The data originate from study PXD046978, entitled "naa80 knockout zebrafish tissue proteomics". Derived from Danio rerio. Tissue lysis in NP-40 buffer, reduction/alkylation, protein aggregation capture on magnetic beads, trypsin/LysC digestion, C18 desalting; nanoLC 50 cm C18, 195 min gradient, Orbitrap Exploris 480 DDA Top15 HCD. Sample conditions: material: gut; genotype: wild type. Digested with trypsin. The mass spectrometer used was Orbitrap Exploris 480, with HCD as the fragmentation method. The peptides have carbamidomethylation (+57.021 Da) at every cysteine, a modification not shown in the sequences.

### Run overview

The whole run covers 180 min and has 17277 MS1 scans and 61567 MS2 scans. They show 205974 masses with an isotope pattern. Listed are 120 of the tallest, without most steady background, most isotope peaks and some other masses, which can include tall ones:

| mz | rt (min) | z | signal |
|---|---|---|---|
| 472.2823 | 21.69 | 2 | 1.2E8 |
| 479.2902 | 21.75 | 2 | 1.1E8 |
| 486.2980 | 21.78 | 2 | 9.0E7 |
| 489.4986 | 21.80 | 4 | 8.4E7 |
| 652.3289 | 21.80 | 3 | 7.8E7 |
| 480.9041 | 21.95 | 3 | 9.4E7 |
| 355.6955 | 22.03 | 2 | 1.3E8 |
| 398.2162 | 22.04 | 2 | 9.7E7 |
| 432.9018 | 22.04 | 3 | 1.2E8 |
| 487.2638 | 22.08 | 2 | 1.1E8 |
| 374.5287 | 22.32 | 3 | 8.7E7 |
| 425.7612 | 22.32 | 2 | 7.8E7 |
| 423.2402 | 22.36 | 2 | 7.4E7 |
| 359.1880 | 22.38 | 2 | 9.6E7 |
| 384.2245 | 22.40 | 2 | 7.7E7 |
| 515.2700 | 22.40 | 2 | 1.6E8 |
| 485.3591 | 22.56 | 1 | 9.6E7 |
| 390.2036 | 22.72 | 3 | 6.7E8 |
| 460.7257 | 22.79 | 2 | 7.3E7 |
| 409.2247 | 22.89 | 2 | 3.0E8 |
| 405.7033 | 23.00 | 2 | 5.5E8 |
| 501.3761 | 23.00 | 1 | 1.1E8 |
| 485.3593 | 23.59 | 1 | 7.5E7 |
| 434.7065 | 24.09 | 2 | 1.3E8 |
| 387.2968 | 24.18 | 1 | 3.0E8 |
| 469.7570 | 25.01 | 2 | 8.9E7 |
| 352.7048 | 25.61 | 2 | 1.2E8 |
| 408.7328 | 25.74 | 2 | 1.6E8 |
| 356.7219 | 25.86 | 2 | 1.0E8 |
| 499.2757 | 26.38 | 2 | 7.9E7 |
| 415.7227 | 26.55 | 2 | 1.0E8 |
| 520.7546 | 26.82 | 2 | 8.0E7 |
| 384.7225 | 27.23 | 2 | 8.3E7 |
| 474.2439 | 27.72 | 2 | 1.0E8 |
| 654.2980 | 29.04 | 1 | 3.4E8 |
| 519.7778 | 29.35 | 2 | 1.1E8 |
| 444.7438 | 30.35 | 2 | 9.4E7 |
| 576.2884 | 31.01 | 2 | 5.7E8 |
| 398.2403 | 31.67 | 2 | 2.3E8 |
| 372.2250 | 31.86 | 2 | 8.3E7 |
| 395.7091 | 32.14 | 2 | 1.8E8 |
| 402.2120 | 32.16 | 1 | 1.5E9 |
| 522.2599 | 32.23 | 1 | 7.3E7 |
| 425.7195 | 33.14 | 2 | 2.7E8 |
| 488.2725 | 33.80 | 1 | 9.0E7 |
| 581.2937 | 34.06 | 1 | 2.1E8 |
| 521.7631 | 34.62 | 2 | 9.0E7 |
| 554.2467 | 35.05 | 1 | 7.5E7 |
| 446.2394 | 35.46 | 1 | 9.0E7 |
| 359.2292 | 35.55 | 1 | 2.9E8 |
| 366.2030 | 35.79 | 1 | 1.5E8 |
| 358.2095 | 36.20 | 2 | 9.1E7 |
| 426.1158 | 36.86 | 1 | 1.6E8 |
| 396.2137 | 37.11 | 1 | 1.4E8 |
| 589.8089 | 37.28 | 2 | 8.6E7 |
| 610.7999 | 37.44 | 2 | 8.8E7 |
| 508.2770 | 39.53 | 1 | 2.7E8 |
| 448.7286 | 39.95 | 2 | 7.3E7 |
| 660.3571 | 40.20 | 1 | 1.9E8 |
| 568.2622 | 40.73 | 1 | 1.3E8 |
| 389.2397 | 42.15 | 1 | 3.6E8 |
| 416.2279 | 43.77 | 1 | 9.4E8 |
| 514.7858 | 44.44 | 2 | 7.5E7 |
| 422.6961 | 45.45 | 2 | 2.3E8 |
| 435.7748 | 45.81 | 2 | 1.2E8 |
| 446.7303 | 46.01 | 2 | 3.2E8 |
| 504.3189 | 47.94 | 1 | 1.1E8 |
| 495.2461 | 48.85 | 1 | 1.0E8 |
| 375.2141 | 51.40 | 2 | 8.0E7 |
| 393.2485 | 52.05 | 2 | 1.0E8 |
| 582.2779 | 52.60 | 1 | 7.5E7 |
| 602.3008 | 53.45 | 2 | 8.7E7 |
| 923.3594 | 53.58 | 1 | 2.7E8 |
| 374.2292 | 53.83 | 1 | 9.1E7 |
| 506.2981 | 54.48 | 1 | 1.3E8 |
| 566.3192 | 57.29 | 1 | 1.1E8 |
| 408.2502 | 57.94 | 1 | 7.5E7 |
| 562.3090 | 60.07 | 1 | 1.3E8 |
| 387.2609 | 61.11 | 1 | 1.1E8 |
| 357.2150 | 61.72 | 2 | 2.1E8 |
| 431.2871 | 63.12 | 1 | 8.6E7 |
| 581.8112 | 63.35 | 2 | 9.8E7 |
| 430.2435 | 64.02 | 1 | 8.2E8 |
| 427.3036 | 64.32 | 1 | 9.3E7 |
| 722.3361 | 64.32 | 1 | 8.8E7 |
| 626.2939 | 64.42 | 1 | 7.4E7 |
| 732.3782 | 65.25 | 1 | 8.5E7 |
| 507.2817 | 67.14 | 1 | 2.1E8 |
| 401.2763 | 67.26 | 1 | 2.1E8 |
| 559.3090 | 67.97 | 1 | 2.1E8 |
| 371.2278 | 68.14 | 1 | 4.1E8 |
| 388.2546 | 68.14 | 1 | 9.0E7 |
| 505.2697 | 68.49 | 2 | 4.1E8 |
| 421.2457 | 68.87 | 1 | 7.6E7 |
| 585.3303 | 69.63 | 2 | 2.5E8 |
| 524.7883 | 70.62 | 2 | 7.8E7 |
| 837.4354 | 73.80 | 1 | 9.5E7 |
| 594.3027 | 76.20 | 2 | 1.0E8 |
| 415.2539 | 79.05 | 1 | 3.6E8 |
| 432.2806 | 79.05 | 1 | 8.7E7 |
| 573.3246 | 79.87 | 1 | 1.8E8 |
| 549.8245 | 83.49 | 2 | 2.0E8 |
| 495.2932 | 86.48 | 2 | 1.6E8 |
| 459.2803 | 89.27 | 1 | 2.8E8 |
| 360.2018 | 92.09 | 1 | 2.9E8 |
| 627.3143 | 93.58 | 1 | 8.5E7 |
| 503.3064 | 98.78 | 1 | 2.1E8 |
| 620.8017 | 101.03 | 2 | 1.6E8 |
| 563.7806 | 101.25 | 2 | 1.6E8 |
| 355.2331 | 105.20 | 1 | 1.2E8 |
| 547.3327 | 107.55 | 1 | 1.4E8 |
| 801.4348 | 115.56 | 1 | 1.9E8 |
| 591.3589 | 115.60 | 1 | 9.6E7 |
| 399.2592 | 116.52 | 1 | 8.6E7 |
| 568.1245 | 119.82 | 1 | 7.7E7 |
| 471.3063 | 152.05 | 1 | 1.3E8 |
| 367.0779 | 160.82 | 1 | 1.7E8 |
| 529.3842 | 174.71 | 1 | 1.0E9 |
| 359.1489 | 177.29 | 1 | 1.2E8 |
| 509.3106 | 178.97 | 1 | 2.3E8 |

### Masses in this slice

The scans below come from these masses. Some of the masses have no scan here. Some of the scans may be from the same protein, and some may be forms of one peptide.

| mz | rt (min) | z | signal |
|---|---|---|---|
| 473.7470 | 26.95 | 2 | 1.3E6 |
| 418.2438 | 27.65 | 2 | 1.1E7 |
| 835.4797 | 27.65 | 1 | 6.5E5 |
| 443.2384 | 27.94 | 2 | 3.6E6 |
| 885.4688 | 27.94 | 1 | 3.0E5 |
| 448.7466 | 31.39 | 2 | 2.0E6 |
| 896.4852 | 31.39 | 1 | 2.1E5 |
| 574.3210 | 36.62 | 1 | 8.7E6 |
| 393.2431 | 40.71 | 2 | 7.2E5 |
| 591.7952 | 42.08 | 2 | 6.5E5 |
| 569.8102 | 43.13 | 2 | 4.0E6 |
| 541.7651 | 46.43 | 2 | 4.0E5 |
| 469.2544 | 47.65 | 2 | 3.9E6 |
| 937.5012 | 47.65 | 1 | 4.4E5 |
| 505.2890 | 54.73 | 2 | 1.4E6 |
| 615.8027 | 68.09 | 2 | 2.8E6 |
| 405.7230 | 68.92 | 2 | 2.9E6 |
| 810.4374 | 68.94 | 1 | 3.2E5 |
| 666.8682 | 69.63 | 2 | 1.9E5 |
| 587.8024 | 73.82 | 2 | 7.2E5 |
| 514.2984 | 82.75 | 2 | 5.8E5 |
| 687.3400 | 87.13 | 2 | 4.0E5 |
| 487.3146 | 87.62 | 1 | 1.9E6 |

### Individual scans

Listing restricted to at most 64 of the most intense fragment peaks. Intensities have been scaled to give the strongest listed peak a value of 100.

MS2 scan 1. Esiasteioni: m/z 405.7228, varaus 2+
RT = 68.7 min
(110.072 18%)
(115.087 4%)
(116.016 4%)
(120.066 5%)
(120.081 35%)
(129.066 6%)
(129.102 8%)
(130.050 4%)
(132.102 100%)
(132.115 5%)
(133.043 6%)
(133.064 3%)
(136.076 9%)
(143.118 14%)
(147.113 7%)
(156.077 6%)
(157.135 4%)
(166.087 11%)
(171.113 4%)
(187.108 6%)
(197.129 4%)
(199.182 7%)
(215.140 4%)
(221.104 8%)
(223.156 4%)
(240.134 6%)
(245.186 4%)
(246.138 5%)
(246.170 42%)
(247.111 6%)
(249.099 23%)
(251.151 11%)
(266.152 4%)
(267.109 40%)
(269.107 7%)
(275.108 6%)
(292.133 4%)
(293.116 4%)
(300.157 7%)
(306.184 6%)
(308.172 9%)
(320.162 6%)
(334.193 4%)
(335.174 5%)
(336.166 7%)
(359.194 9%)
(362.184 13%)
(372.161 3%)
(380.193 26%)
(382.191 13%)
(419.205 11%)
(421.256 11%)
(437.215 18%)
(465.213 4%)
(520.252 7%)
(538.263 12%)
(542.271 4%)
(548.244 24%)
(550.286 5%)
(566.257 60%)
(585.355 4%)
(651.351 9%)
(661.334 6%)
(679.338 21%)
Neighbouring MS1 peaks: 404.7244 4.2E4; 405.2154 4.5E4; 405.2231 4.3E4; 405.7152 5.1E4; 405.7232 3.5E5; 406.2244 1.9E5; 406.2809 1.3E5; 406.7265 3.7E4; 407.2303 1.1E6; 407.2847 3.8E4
Best match: EHLGELL
ID confidence: 0.98
Source protein: Vitellogenin 3, phosvitinless isoform X1 (vtg3, A0AC58GPD5)
Annotation:
110.072,immonium H
132.102,y1
143.118,int LG-CO
171.113,int LG
223.156,int HL-CO
245.186,y2
249.099,b2-H2O
251.151,int HL
267.109,b2
300.157,int LGE
308.172,int HLG
362.184,b3-H2O
380.193,b3
419.205,b4-H2O
437.215,b4
538.263,a5
548.244,b5-H2O
566.257,b5
651.351,a6
661.334,b6-H2O
679.338,b6

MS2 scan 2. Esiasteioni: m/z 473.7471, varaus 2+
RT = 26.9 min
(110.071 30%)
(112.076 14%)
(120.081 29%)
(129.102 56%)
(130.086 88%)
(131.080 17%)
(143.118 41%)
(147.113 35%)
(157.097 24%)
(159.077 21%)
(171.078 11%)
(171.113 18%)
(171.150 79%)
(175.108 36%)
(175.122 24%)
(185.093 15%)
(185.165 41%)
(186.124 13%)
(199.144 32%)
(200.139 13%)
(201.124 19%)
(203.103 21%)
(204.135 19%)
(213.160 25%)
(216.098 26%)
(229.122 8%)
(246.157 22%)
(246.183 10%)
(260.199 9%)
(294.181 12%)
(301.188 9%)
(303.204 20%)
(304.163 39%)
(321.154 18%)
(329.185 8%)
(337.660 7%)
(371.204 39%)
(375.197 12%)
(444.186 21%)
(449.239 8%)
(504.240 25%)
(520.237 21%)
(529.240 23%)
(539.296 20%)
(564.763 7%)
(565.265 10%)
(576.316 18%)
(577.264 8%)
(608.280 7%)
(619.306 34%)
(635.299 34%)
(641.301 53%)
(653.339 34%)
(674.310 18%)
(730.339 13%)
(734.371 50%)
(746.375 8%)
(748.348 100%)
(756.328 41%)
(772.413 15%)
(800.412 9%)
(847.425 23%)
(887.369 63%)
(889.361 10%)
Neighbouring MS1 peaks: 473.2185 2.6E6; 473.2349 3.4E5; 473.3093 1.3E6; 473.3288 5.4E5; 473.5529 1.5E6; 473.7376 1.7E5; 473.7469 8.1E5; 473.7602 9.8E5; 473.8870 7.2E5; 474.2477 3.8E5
Best match: VVEVTDER
ID confidence: 0.99
Source protein: Vitellogenin 3, phosvitinless isoform X1 (vtg3, A0AC58GPD5)
Annotation:
171.150,a2
175.122,y1
199.144,b2
304.163,y2
520.237,y4
619.306,y5
730.339,y6-H2O
748.348,y6
847.425,y7

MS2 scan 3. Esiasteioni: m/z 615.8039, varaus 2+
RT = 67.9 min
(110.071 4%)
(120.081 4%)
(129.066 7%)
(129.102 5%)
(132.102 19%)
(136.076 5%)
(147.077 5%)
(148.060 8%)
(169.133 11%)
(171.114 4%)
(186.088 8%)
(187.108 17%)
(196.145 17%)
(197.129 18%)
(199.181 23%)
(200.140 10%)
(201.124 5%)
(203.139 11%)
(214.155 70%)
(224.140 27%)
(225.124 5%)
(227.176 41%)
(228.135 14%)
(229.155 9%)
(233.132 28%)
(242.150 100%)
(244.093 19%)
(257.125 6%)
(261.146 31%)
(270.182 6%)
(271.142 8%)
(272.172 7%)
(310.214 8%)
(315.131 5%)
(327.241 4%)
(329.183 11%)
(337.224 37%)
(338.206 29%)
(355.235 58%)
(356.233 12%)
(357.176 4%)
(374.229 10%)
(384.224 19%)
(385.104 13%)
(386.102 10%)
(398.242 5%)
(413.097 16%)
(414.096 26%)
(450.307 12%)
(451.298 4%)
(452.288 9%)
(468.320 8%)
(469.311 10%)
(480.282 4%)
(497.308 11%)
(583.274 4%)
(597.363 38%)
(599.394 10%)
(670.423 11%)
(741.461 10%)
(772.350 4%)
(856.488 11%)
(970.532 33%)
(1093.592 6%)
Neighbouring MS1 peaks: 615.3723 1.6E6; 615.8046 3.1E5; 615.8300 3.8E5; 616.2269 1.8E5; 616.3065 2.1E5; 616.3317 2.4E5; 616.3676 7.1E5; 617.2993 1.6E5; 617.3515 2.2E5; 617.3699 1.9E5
Best match: AGDITANEAGQAL
ID confidence: 0.75
Not ruled out: none of these, probability 0.25
Source protein: Vitellogenin 3, phosvitinless isoform X1 (vtg3, A0AC58GPD5), if the peptide is right
Annotation:
129.066,b2
132.102,y1
203.139,y2
244.093,b3
329.183,a4
357.176,b4
772.350,b8

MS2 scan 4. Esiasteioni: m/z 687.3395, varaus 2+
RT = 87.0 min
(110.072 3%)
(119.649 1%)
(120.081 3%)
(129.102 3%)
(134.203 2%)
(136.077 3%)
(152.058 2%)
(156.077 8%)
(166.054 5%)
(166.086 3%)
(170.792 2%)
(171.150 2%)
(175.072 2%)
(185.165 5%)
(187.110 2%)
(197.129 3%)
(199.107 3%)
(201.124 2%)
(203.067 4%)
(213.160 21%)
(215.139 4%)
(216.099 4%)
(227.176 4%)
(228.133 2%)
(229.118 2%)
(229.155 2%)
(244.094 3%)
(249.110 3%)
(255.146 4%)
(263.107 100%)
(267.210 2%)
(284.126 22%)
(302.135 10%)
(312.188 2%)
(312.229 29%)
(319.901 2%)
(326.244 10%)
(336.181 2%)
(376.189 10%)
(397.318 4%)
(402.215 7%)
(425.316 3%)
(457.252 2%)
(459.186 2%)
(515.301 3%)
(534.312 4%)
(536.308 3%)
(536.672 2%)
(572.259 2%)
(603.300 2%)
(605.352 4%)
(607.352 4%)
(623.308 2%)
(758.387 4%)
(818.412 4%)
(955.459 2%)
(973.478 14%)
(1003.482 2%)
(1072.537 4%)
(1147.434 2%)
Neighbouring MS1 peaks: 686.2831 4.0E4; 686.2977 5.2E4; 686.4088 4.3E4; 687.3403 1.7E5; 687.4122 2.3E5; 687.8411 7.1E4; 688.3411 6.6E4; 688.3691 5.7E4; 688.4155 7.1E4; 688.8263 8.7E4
Best match: DSVVSQDQIFVH
ID confidence: 0.99
Source protein: Zona pellucida protein AX 1 precursor (zpax1, A0A8M1PLH2)
Annotation:
110.072,immonium H
120.081,immonium F
156.077,y1
175.072,a2
203.067,b2
255.146,y2
284.126,b3-H2O
302.135,b3
402.215,y3
459.186,int SQDQ
515.301,y4
758.387,y6
955.459,y8-H2O
973.478,y8
1072.537,y9

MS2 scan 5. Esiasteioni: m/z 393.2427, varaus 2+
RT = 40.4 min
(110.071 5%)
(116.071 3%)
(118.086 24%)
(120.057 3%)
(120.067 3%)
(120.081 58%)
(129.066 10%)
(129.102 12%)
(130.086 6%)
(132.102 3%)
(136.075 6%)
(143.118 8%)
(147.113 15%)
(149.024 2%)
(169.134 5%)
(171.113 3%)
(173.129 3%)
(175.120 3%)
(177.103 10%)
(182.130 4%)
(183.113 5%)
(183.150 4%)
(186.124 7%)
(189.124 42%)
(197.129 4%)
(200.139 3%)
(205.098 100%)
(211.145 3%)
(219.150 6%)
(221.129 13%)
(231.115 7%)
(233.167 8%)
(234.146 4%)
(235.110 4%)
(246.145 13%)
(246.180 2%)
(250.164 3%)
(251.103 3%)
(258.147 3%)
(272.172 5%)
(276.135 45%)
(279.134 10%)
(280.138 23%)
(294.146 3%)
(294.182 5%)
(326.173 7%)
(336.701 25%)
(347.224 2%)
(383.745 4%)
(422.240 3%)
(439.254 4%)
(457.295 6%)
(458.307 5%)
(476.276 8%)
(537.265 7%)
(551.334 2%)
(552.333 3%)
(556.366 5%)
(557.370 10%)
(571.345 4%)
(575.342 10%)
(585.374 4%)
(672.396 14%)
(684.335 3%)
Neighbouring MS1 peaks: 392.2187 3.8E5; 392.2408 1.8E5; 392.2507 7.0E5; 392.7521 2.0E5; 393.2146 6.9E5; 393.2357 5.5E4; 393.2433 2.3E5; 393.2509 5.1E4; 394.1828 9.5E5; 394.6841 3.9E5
Best match: LPVEISK
ID confidence: 0.99
Source protein: Vitellogenin 3, phosvitinless isoform X1 (vtg3, A0AC58GPD5)
Annotation:
129.102,y1-H2O
130.086,y1-NH3
147.113,y1
183.150,a2
211.145,b2
234.146,y2
336.701,y6(2+)
347.224,y3
439.254,b4
476.276,y4
552.333,b5
575.342,y5
672.396,y6

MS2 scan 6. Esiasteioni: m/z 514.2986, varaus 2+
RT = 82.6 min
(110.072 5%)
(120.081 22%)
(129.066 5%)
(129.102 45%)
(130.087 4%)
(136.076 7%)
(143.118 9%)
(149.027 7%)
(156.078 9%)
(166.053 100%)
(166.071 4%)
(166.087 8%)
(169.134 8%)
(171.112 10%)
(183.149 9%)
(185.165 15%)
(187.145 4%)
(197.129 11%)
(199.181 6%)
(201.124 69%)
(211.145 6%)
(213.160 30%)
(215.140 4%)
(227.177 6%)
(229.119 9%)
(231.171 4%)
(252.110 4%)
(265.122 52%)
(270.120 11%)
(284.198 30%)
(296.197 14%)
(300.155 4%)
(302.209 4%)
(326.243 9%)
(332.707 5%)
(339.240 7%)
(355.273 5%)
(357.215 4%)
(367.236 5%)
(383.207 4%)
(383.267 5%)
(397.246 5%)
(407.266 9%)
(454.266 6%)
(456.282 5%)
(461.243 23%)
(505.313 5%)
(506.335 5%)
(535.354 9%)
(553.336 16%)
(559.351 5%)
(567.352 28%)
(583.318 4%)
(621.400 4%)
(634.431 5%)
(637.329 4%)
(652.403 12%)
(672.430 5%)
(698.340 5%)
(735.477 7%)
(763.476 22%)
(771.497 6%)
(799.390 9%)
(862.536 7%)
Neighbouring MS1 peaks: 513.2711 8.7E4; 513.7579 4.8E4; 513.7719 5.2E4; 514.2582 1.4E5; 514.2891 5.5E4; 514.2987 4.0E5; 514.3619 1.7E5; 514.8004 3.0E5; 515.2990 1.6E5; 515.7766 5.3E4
Best match: DLKPIPVVM[Oxidation]
ID confidence: 0.99
Source protein: Vitellogenin 3, phosvitinless isoform X1 (vtg3, A0AC58GPD5)
Annotation:
166.053,y1
169.134,int PV-CO
183.149,int PI-CO
197.129,int PV
201.124,a2
211.145,int PI
229.119,b2
265.122,y2
296.197,int PVV
332.707,b6(2+)
339.240,int LKP
357.215,b3
397.246,y4-CH4SO
407.266,int PIPV
454.266,b4
461.243,y4
506.335,int PIPVV
567.352,b5
735.477,a7
763.476,b7
862.536,b8

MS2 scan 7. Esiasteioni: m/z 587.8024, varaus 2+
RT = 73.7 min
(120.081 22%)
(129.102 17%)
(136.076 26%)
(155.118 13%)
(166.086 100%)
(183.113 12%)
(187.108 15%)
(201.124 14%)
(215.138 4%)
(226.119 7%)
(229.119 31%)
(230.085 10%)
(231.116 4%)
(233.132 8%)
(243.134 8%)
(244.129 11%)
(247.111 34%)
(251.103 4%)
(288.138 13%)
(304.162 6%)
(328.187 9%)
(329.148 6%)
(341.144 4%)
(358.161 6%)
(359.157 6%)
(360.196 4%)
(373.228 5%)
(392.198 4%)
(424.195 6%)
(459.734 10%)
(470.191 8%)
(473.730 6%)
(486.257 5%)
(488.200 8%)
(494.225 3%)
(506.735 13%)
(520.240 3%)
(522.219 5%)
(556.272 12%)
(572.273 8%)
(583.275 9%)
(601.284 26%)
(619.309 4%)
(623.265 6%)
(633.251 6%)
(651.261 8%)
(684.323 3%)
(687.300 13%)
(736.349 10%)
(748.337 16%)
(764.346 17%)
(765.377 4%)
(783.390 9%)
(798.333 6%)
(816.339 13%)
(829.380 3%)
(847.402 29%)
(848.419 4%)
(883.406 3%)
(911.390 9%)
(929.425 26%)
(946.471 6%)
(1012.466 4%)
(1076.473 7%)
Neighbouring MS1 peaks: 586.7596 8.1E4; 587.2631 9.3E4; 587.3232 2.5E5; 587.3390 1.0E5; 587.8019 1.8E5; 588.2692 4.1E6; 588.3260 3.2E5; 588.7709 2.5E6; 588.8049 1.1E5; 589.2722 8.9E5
Compared with scan 2, the neutral mass is about 228.11 Da heavier. Shared peaks include that scan's y2, y4, y5 and y6.
Best match: DLVVEVTDER
ID confidence: 0.99
Source protein: Vitellogenin 3, phosvitinless isoform X1 (vtg3, A0AC58GPD5)
Annotation:
201.124,a2
229.119,b2
304.162,y2
328.187,b3
520.240,y4
601.284,y5-H2O
619.309,y5
748.337,y6
847.402,y7
946.471,y8

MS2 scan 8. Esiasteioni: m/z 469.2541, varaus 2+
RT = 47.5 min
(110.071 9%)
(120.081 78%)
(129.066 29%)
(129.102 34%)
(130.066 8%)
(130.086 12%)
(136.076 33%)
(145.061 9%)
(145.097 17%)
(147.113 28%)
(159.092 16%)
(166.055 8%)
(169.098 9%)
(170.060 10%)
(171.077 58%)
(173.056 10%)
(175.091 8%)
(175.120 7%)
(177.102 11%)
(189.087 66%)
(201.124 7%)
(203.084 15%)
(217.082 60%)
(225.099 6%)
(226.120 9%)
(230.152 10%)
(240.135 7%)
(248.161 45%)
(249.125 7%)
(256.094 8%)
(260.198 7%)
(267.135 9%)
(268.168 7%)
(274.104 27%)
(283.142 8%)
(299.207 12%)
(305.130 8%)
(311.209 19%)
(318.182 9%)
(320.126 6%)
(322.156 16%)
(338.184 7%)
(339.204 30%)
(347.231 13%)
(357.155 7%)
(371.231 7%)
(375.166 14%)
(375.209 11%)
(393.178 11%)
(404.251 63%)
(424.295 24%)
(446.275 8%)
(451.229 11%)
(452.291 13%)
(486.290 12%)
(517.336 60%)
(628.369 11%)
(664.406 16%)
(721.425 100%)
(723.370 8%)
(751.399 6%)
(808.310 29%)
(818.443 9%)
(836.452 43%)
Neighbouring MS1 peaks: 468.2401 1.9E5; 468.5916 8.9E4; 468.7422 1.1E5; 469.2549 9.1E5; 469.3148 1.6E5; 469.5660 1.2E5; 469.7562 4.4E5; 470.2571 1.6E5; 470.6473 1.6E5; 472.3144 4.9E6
Best match: TDGFIGVTK
ID confidence: 0.99
Source protein: Vitellogenin 3, phosvitinless isoform X1 (vtg3, A0AC58GPD5)
Annotation:
120.081,immonium F
129.102,y1-H2O
130.086,y1-NH3
145.061,int DG-CO
147.113,y1
173.056,int DG
189.087,a2
201.124,int VT
217.082,b2
230.152,y2-H2O
248.161,y2
256.094,b3-H2O
274.104,b3
318.182,int GFI
320.126,int DGF
347.231,y3
371.231,int IGVT
404.251,y4
517.336,y5
664.406,y6
721.425,y7
818.443,y8-H2O
836.452,y8

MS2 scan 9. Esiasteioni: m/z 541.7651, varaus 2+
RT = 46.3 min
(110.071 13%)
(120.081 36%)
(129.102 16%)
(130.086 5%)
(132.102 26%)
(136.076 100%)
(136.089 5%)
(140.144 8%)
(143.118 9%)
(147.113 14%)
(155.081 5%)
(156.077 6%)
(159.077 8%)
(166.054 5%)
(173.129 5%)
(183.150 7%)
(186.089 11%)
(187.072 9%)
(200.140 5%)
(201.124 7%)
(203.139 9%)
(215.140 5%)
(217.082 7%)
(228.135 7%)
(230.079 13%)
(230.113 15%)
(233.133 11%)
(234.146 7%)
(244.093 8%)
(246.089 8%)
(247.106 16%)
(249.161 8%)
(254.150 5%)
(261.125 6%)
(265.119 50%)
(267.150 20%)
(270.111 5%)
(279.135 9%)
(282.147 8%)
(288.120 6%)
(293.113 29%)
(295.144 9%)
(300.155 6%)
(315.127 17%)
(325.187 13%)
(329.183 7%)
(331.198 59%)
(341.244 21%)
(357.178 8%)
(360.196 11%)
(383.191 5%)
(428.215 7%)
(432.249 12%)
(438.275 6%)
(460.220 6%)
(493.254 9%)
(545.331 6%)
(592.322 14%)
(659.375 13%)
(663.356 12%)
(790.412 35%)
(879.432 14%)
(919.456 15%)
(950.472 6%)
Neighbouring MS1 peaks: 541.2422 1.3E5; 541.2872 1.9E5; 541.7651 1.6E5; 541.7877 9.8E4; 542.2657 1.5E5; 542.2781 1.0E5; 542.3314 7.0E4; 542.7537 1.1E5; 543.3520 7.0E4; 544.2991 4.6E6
Best match: YEMNLTPSK
ID confidence: 0.99
Source protein: Vitellogenin 3, phosvitinless isoform X1 (vtg3, A0AC58GPD5)
Annotation:
129.102,y1-H2O
130.086,y1-NH3
136.076,immonium Y
147.113,y1
200.140,int NL-CO
215.140,int LT
228.135,int NL
234.146,y2
246.089,int MN
265.119,a2
293.113,b2
329.183,int NLT
331.198,y3
432.249,y4
545.331,y5
659.375,y6
790.412,y7
919.456,y8

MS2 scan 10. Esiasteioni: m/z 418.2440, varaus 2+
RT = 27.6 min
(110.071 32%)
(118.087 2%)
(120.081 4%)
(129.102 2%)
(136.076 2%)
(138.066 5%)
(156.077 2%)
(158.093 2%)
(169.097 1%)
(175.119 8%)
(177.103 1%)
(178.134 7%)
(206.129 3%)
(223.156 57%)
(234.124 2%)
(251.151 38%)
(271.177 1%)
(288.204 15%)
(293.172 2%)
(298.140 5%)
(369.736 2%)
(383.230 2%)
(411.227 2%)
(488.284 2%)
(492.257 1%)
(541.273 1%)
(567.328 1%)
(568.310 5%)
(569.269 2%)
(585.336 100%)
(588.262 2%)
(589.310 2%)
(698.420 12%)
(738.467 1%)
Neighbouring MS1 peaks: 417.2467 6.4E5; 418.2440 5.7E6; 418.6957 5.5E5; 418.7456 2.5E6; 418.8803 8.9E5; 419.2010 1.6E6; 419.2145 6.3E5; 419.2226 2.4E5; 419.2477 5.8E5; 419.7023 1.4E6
Best match: HLPAEIR
ID confidence: 0.85
Not ruled out: none of these, probability 0.15
Source protein: Vitellogenin 3, phosvitinless isoform X1 (vtg3, A0AC58GPD5)
Annotation:
110.071,immonium H
158.093,y1-NH3
169.097,int PA
175.119,y1
223.156,a2
251.151,b2
271.177,y2-NH3
288.204,y2
293.172,y5(2+)
298.140,int PAE
411.227,int LPAE
488.284,y4
567.328,y5-H2O
568.310,y5-NH3
585.336,y5
698.420,y6

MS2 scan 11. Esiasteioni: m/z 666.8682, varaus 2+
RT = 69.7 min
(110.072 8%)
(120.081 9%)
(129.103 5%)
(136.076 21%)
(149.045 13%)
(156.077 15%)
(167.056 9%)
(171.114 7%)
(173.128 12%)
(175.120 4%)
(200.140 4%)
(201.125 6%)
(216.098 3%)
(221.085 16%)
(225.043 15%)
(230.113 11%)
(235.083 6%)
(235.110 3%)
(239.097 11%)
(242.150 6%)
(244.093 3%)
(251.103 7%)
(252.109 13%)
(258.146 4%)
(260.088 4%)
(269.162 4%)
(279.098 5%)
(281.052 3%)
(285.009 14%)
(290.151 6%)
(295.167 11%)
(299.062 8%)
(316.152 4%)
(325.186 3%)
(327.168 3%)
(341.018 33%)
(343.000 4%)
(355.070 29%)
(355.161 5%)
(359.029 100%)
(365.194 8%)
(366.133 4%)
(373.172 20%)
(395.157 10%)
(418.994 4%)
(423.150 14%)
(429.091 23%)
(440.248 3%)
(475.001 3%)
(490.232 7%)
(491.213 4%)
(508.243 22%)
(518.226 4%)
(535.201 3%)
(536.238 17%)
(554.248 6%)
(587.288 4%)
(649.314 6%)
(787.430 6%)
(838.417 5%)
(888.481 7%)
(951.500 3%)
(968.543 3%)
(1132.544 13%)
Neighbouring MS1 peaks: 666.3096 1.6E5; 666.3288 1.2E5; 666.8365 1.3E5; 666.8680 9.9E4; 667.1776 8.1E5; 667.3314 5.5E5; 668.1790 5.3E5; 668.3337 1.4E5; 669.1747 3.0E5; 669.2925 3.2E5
Best match: NHLLGTSDIIIH
ID confidence: 0.80
Not ruled out: none of these, probability 0.20
Source protein: Zona pellucida protein AX 1 precursor (zpax1, A0A8M1PLH2), if the peptide is right
Annotation:
110.072,immonium H
156.077,y1
235.083,b2-NH3
252.109,b2
269.162,y2
365.194,b3
838.417,b8
951.500,b9
968.543,y9

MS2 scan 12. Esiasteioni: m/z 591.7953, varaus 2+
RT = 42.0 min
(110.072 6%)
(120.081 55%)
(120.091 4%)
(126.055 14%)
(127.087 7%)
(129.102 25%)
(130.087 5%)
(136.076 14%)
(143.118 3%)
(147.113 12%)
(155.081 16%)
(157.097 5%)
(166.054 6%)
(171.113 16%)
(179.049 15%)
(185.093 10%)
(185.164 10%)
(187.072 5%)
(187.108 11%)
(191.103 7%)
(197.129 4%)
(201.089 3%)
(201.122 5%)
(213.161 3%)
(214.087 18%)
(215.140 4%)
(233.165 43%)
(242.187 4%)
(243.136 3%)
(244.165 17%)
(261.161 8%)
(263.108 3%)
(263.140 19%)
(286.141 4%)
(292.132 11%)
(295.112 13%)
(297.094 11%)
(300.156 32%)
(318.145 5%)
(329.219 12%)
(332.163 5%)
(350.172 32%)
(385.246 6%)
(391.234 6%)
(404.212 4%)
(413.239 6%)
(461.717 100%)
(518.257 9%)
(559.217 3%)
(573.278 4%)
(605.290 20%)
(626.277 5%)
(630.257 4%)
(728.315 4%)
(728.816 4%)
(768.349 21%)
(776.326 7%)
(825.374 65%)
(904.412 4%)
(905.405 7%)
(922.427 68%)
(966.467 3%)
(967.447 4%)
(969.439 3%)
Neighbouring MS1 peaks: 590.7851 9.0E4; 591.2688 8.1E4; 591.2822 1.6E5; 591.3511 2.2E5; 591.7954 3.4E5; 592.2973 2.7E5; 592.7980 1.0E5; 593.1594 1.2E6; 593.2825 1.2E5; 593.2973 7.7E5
Best match: FLPGYSNGAEK
ID confidence: 0.99
Source protein: Vitellogenin 3, phosvitinless isoform X1 (vtg3, A0AC58GPD5)
Annotation:
120.081,immonium F
127.087,int PG-CO
129.102,y1-H2O
130.087,y1-NH3
136.076,immonium Y
147.113,y1
155.081,int PG
201.089,int AE
233.165,a2
261.161,b2
318.145,int PGY
404.212,y4
461.717,y9(2+)
518.257,y5
605.290,y6
768.349,y7
825.374,y8
904.412,y9-H2O
905.405,y9-NH3
922.427,y9

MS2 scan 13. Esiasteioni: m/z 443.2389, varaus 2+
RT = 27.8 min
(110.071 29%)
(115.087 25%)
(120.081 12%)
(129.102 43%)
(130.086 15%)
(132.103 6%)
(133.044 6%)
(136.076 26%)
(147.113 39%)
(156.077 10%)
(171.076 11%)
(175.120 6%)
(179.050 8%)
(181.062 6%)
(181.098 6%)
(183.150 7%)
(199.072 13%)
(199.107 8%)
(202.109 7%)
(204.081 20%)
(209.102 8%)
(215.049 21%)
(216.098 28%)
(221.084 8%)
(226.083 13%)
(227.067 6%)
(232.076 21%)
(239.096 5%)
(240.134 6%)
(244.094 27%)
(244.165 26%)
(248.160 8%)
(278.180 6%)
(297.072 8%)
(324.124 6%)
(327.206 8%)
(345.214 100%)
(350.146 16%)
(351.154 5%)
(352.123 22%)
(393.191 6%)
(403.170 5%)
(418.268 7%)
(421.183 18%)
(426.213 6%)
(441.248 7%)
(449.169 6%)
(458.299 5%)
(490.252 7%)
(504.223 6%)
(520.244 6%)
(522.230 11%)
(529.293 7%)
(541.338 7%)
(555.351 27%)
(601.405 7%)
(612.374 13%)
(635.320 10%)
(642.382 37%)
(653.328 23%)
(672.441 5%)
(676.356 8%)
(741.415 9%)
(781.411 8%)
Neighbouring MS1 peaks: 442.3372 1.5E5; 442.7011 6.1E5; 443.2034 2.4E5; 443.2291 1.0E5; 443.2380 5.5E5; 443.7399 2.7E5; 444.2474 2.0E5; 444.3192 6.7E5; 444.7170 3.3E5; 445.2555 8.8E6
Best match: NESPIPTK
ID confidence: 0.99
Source protein: Vitellogenin 3, phosvitinless isoform X1 (vtg3, A0AC58GPD5)
Annotation:
129.102,y1-H2O
130.086,y1-NH3
147.113,y1
216.098,a2
226.083,b2-H2O
227.067,b2-NH3
244.094,b2
248.160,y2
278.180,y5(2+)
327.206,y3-H2O
345.214,y3
458.299,y4
555.351,y5
642.382,y6

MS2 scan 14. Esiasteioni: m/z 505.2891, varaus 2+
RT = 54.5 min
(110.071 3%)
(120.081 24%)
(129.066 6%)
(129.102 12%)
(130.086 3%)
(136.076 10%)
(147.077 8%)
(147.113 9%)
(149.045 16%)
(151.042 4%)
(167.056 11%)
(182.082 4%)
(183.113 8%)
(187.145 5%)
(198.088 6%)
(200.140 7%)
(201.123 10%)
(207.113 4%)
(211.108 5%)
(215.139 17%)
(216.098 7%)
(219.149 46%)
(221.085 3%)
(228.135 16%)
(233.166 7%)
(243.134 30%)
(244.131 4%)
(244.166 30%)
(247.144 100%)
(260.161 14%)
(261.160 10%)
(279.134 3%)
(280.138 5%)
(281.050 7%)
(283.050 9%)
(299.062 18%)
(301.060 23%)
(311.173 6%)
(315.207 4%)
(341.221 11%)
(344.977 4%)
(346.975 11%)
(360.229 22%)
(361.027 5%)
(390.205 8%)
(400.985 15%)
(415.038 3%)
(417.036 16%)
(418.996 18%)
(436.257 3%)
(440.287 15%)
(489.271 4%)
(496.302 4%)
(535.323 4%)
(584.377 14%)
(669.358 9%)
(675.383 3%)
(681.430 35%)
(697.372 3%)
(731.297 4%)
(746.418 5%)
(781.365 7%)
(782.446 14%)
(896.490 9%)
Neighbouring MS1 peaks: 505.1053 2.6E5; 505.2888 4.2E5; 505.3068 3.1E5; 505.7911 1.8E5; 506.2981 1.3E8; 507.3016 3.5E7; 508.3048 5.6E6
Best match: LNLNDPVPK
ID confidence: 0.99
Source protein: Vitellogenin 3, phosvitinless isoform X1 (vtg3, A0AC58GPD5)
Annotation:
129.102,y1-H2O
130.086,y1-NH3
147.113,y1
200.140,a2
211.108,b2-NH3
228.135,b2
244.166,y2
341.221,b3
440.287,y4
669.358,y6
782.446,y7
896.490,y8

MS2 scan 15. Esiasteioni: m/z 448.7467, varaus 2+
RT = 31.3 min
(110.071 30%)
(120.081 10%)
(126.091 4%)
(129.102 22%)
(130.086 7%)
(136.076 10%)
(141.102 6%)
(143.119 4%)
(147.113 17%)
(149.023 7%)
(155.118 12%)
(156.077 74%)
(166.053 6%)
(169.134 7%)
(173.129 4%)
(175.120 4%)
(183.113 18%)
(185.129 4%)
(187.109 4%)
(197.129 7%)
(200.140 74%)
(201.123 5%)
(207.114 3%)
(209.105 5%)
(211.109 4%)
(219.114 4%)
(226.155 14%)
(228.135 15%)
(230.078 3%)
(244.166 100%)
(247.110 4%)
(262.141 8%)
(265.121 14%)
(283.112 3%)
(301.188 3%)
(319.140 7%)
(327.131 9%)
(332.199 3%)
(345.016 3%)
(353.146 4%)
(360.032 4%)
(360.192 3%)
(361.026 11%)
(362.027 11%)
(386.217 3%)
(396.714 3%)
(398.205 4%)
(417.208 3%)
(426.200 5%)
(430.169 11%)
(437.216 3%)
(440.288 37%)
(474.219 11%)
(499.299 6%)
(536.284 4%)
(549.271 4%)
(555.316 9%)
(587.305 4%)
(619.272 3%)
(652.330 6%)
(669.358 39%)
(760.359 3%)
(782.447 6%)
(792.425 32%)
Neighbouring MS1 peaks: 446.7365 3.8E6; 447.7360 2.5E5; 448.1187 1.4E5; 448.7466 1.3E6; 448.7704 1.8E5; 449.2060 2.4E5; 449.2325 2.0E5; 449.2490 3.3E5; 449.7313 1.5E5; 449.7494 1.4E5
Compared with scan 14, this peptide measures about 113.08 Da lighter. Shared peaks include that scan's y1, y2, y4, y6 and y7. Moved by the same mass: that scan's b3 to 228.135 (b2 here).
Best match: NLNDPVPK
ID confidence: 0.99
Source protein: Vitellogenin 3, phosvitinless isoform X1 (vtg3, A0AC58GPD5)
Annotation:
129.102,y1-H2O
130.086,y1-NH3
147.113,y1
169.134,int PV-CO
197.129,int PV
200.140,a2
211.109,b2-NH3
226.155,y2-H2O
228.135,b2
230.078,int ND
244.166,y2
327.131,int NDP
426.200,int NDPV
440.288,y4
555.316,y5
652.330,y6-NH3
669.358,y6
782.447,y7

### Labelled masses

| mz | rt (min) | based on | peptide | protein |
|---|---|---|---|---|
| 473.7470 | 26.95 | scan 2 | VVEVTDER | vtg3 |
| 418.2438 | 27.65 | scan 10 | HLPAEIR | vtg3 |
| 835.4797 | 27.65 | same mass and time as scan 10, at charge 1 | HLPAEIR | vtg3 |
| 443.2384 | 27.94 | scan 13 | NESPIPTK | vtg3 |
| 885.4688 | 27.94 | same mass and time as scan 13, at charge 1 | NESPIPTK | vtg3 |
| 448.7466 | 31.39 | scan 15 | NLNDPVPK | vtg3 |
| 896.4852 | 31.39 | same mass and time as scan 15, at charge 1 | NLNDPVPK | vtg3 |
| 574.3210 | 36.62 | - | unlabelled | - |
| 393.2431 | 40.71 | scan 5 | LPVEISK | vtg3 |
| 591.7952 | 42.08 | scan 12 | FLPGYSNGAEK | vtg3 |
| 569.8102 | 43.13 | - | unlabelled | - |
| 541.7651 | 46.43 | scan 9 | YEMNLTPSK | vtg3 |
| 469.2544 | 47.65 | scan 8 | TDGFIGVTK | vtg3 |
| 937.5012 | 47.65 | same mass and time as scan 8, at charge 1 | TDGFIGVTK | vtg3 |
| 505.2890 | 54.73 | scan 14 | LNLNDPVPK | vtg3 |
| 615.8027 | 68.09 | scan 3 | AGDITANEAGQAL (uncertain) | vtg3, if the peptide is right |
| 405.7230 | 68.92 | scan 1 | EHLGELL | vtg3 |
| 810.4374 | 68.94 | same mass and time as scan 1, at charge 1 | EHLGELL | vtg3 |
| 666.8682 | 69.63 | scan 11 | NHLLGTSDIIIH (uncertain) | zpax1, if the peptide is right |
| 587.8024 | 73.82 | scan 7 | DLVVEVTDER | vtg3 |
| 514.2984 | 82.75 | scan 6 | DLKPIPVVM[Oxidation] | vtg3 |
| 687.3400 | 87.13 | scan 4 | DSVVSQDQIFVH | zpax1 |
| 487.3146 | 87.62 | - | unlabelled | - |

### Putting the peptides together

- Scans 1, 2, 5, 6, 7, 8, 9, 10, 12, 13, 14 and 15: 12 peptides of Vitellogenin 3, phosvitinless isoform X1 (vtg3, A0AC58GPD5). These scans cover residues 304-321, 379-388, 511-521, 557-563, 665-672, 810-816, 838-844, 852-860 and 902-910 of its 1265 residues. Scan 3 may belong here too.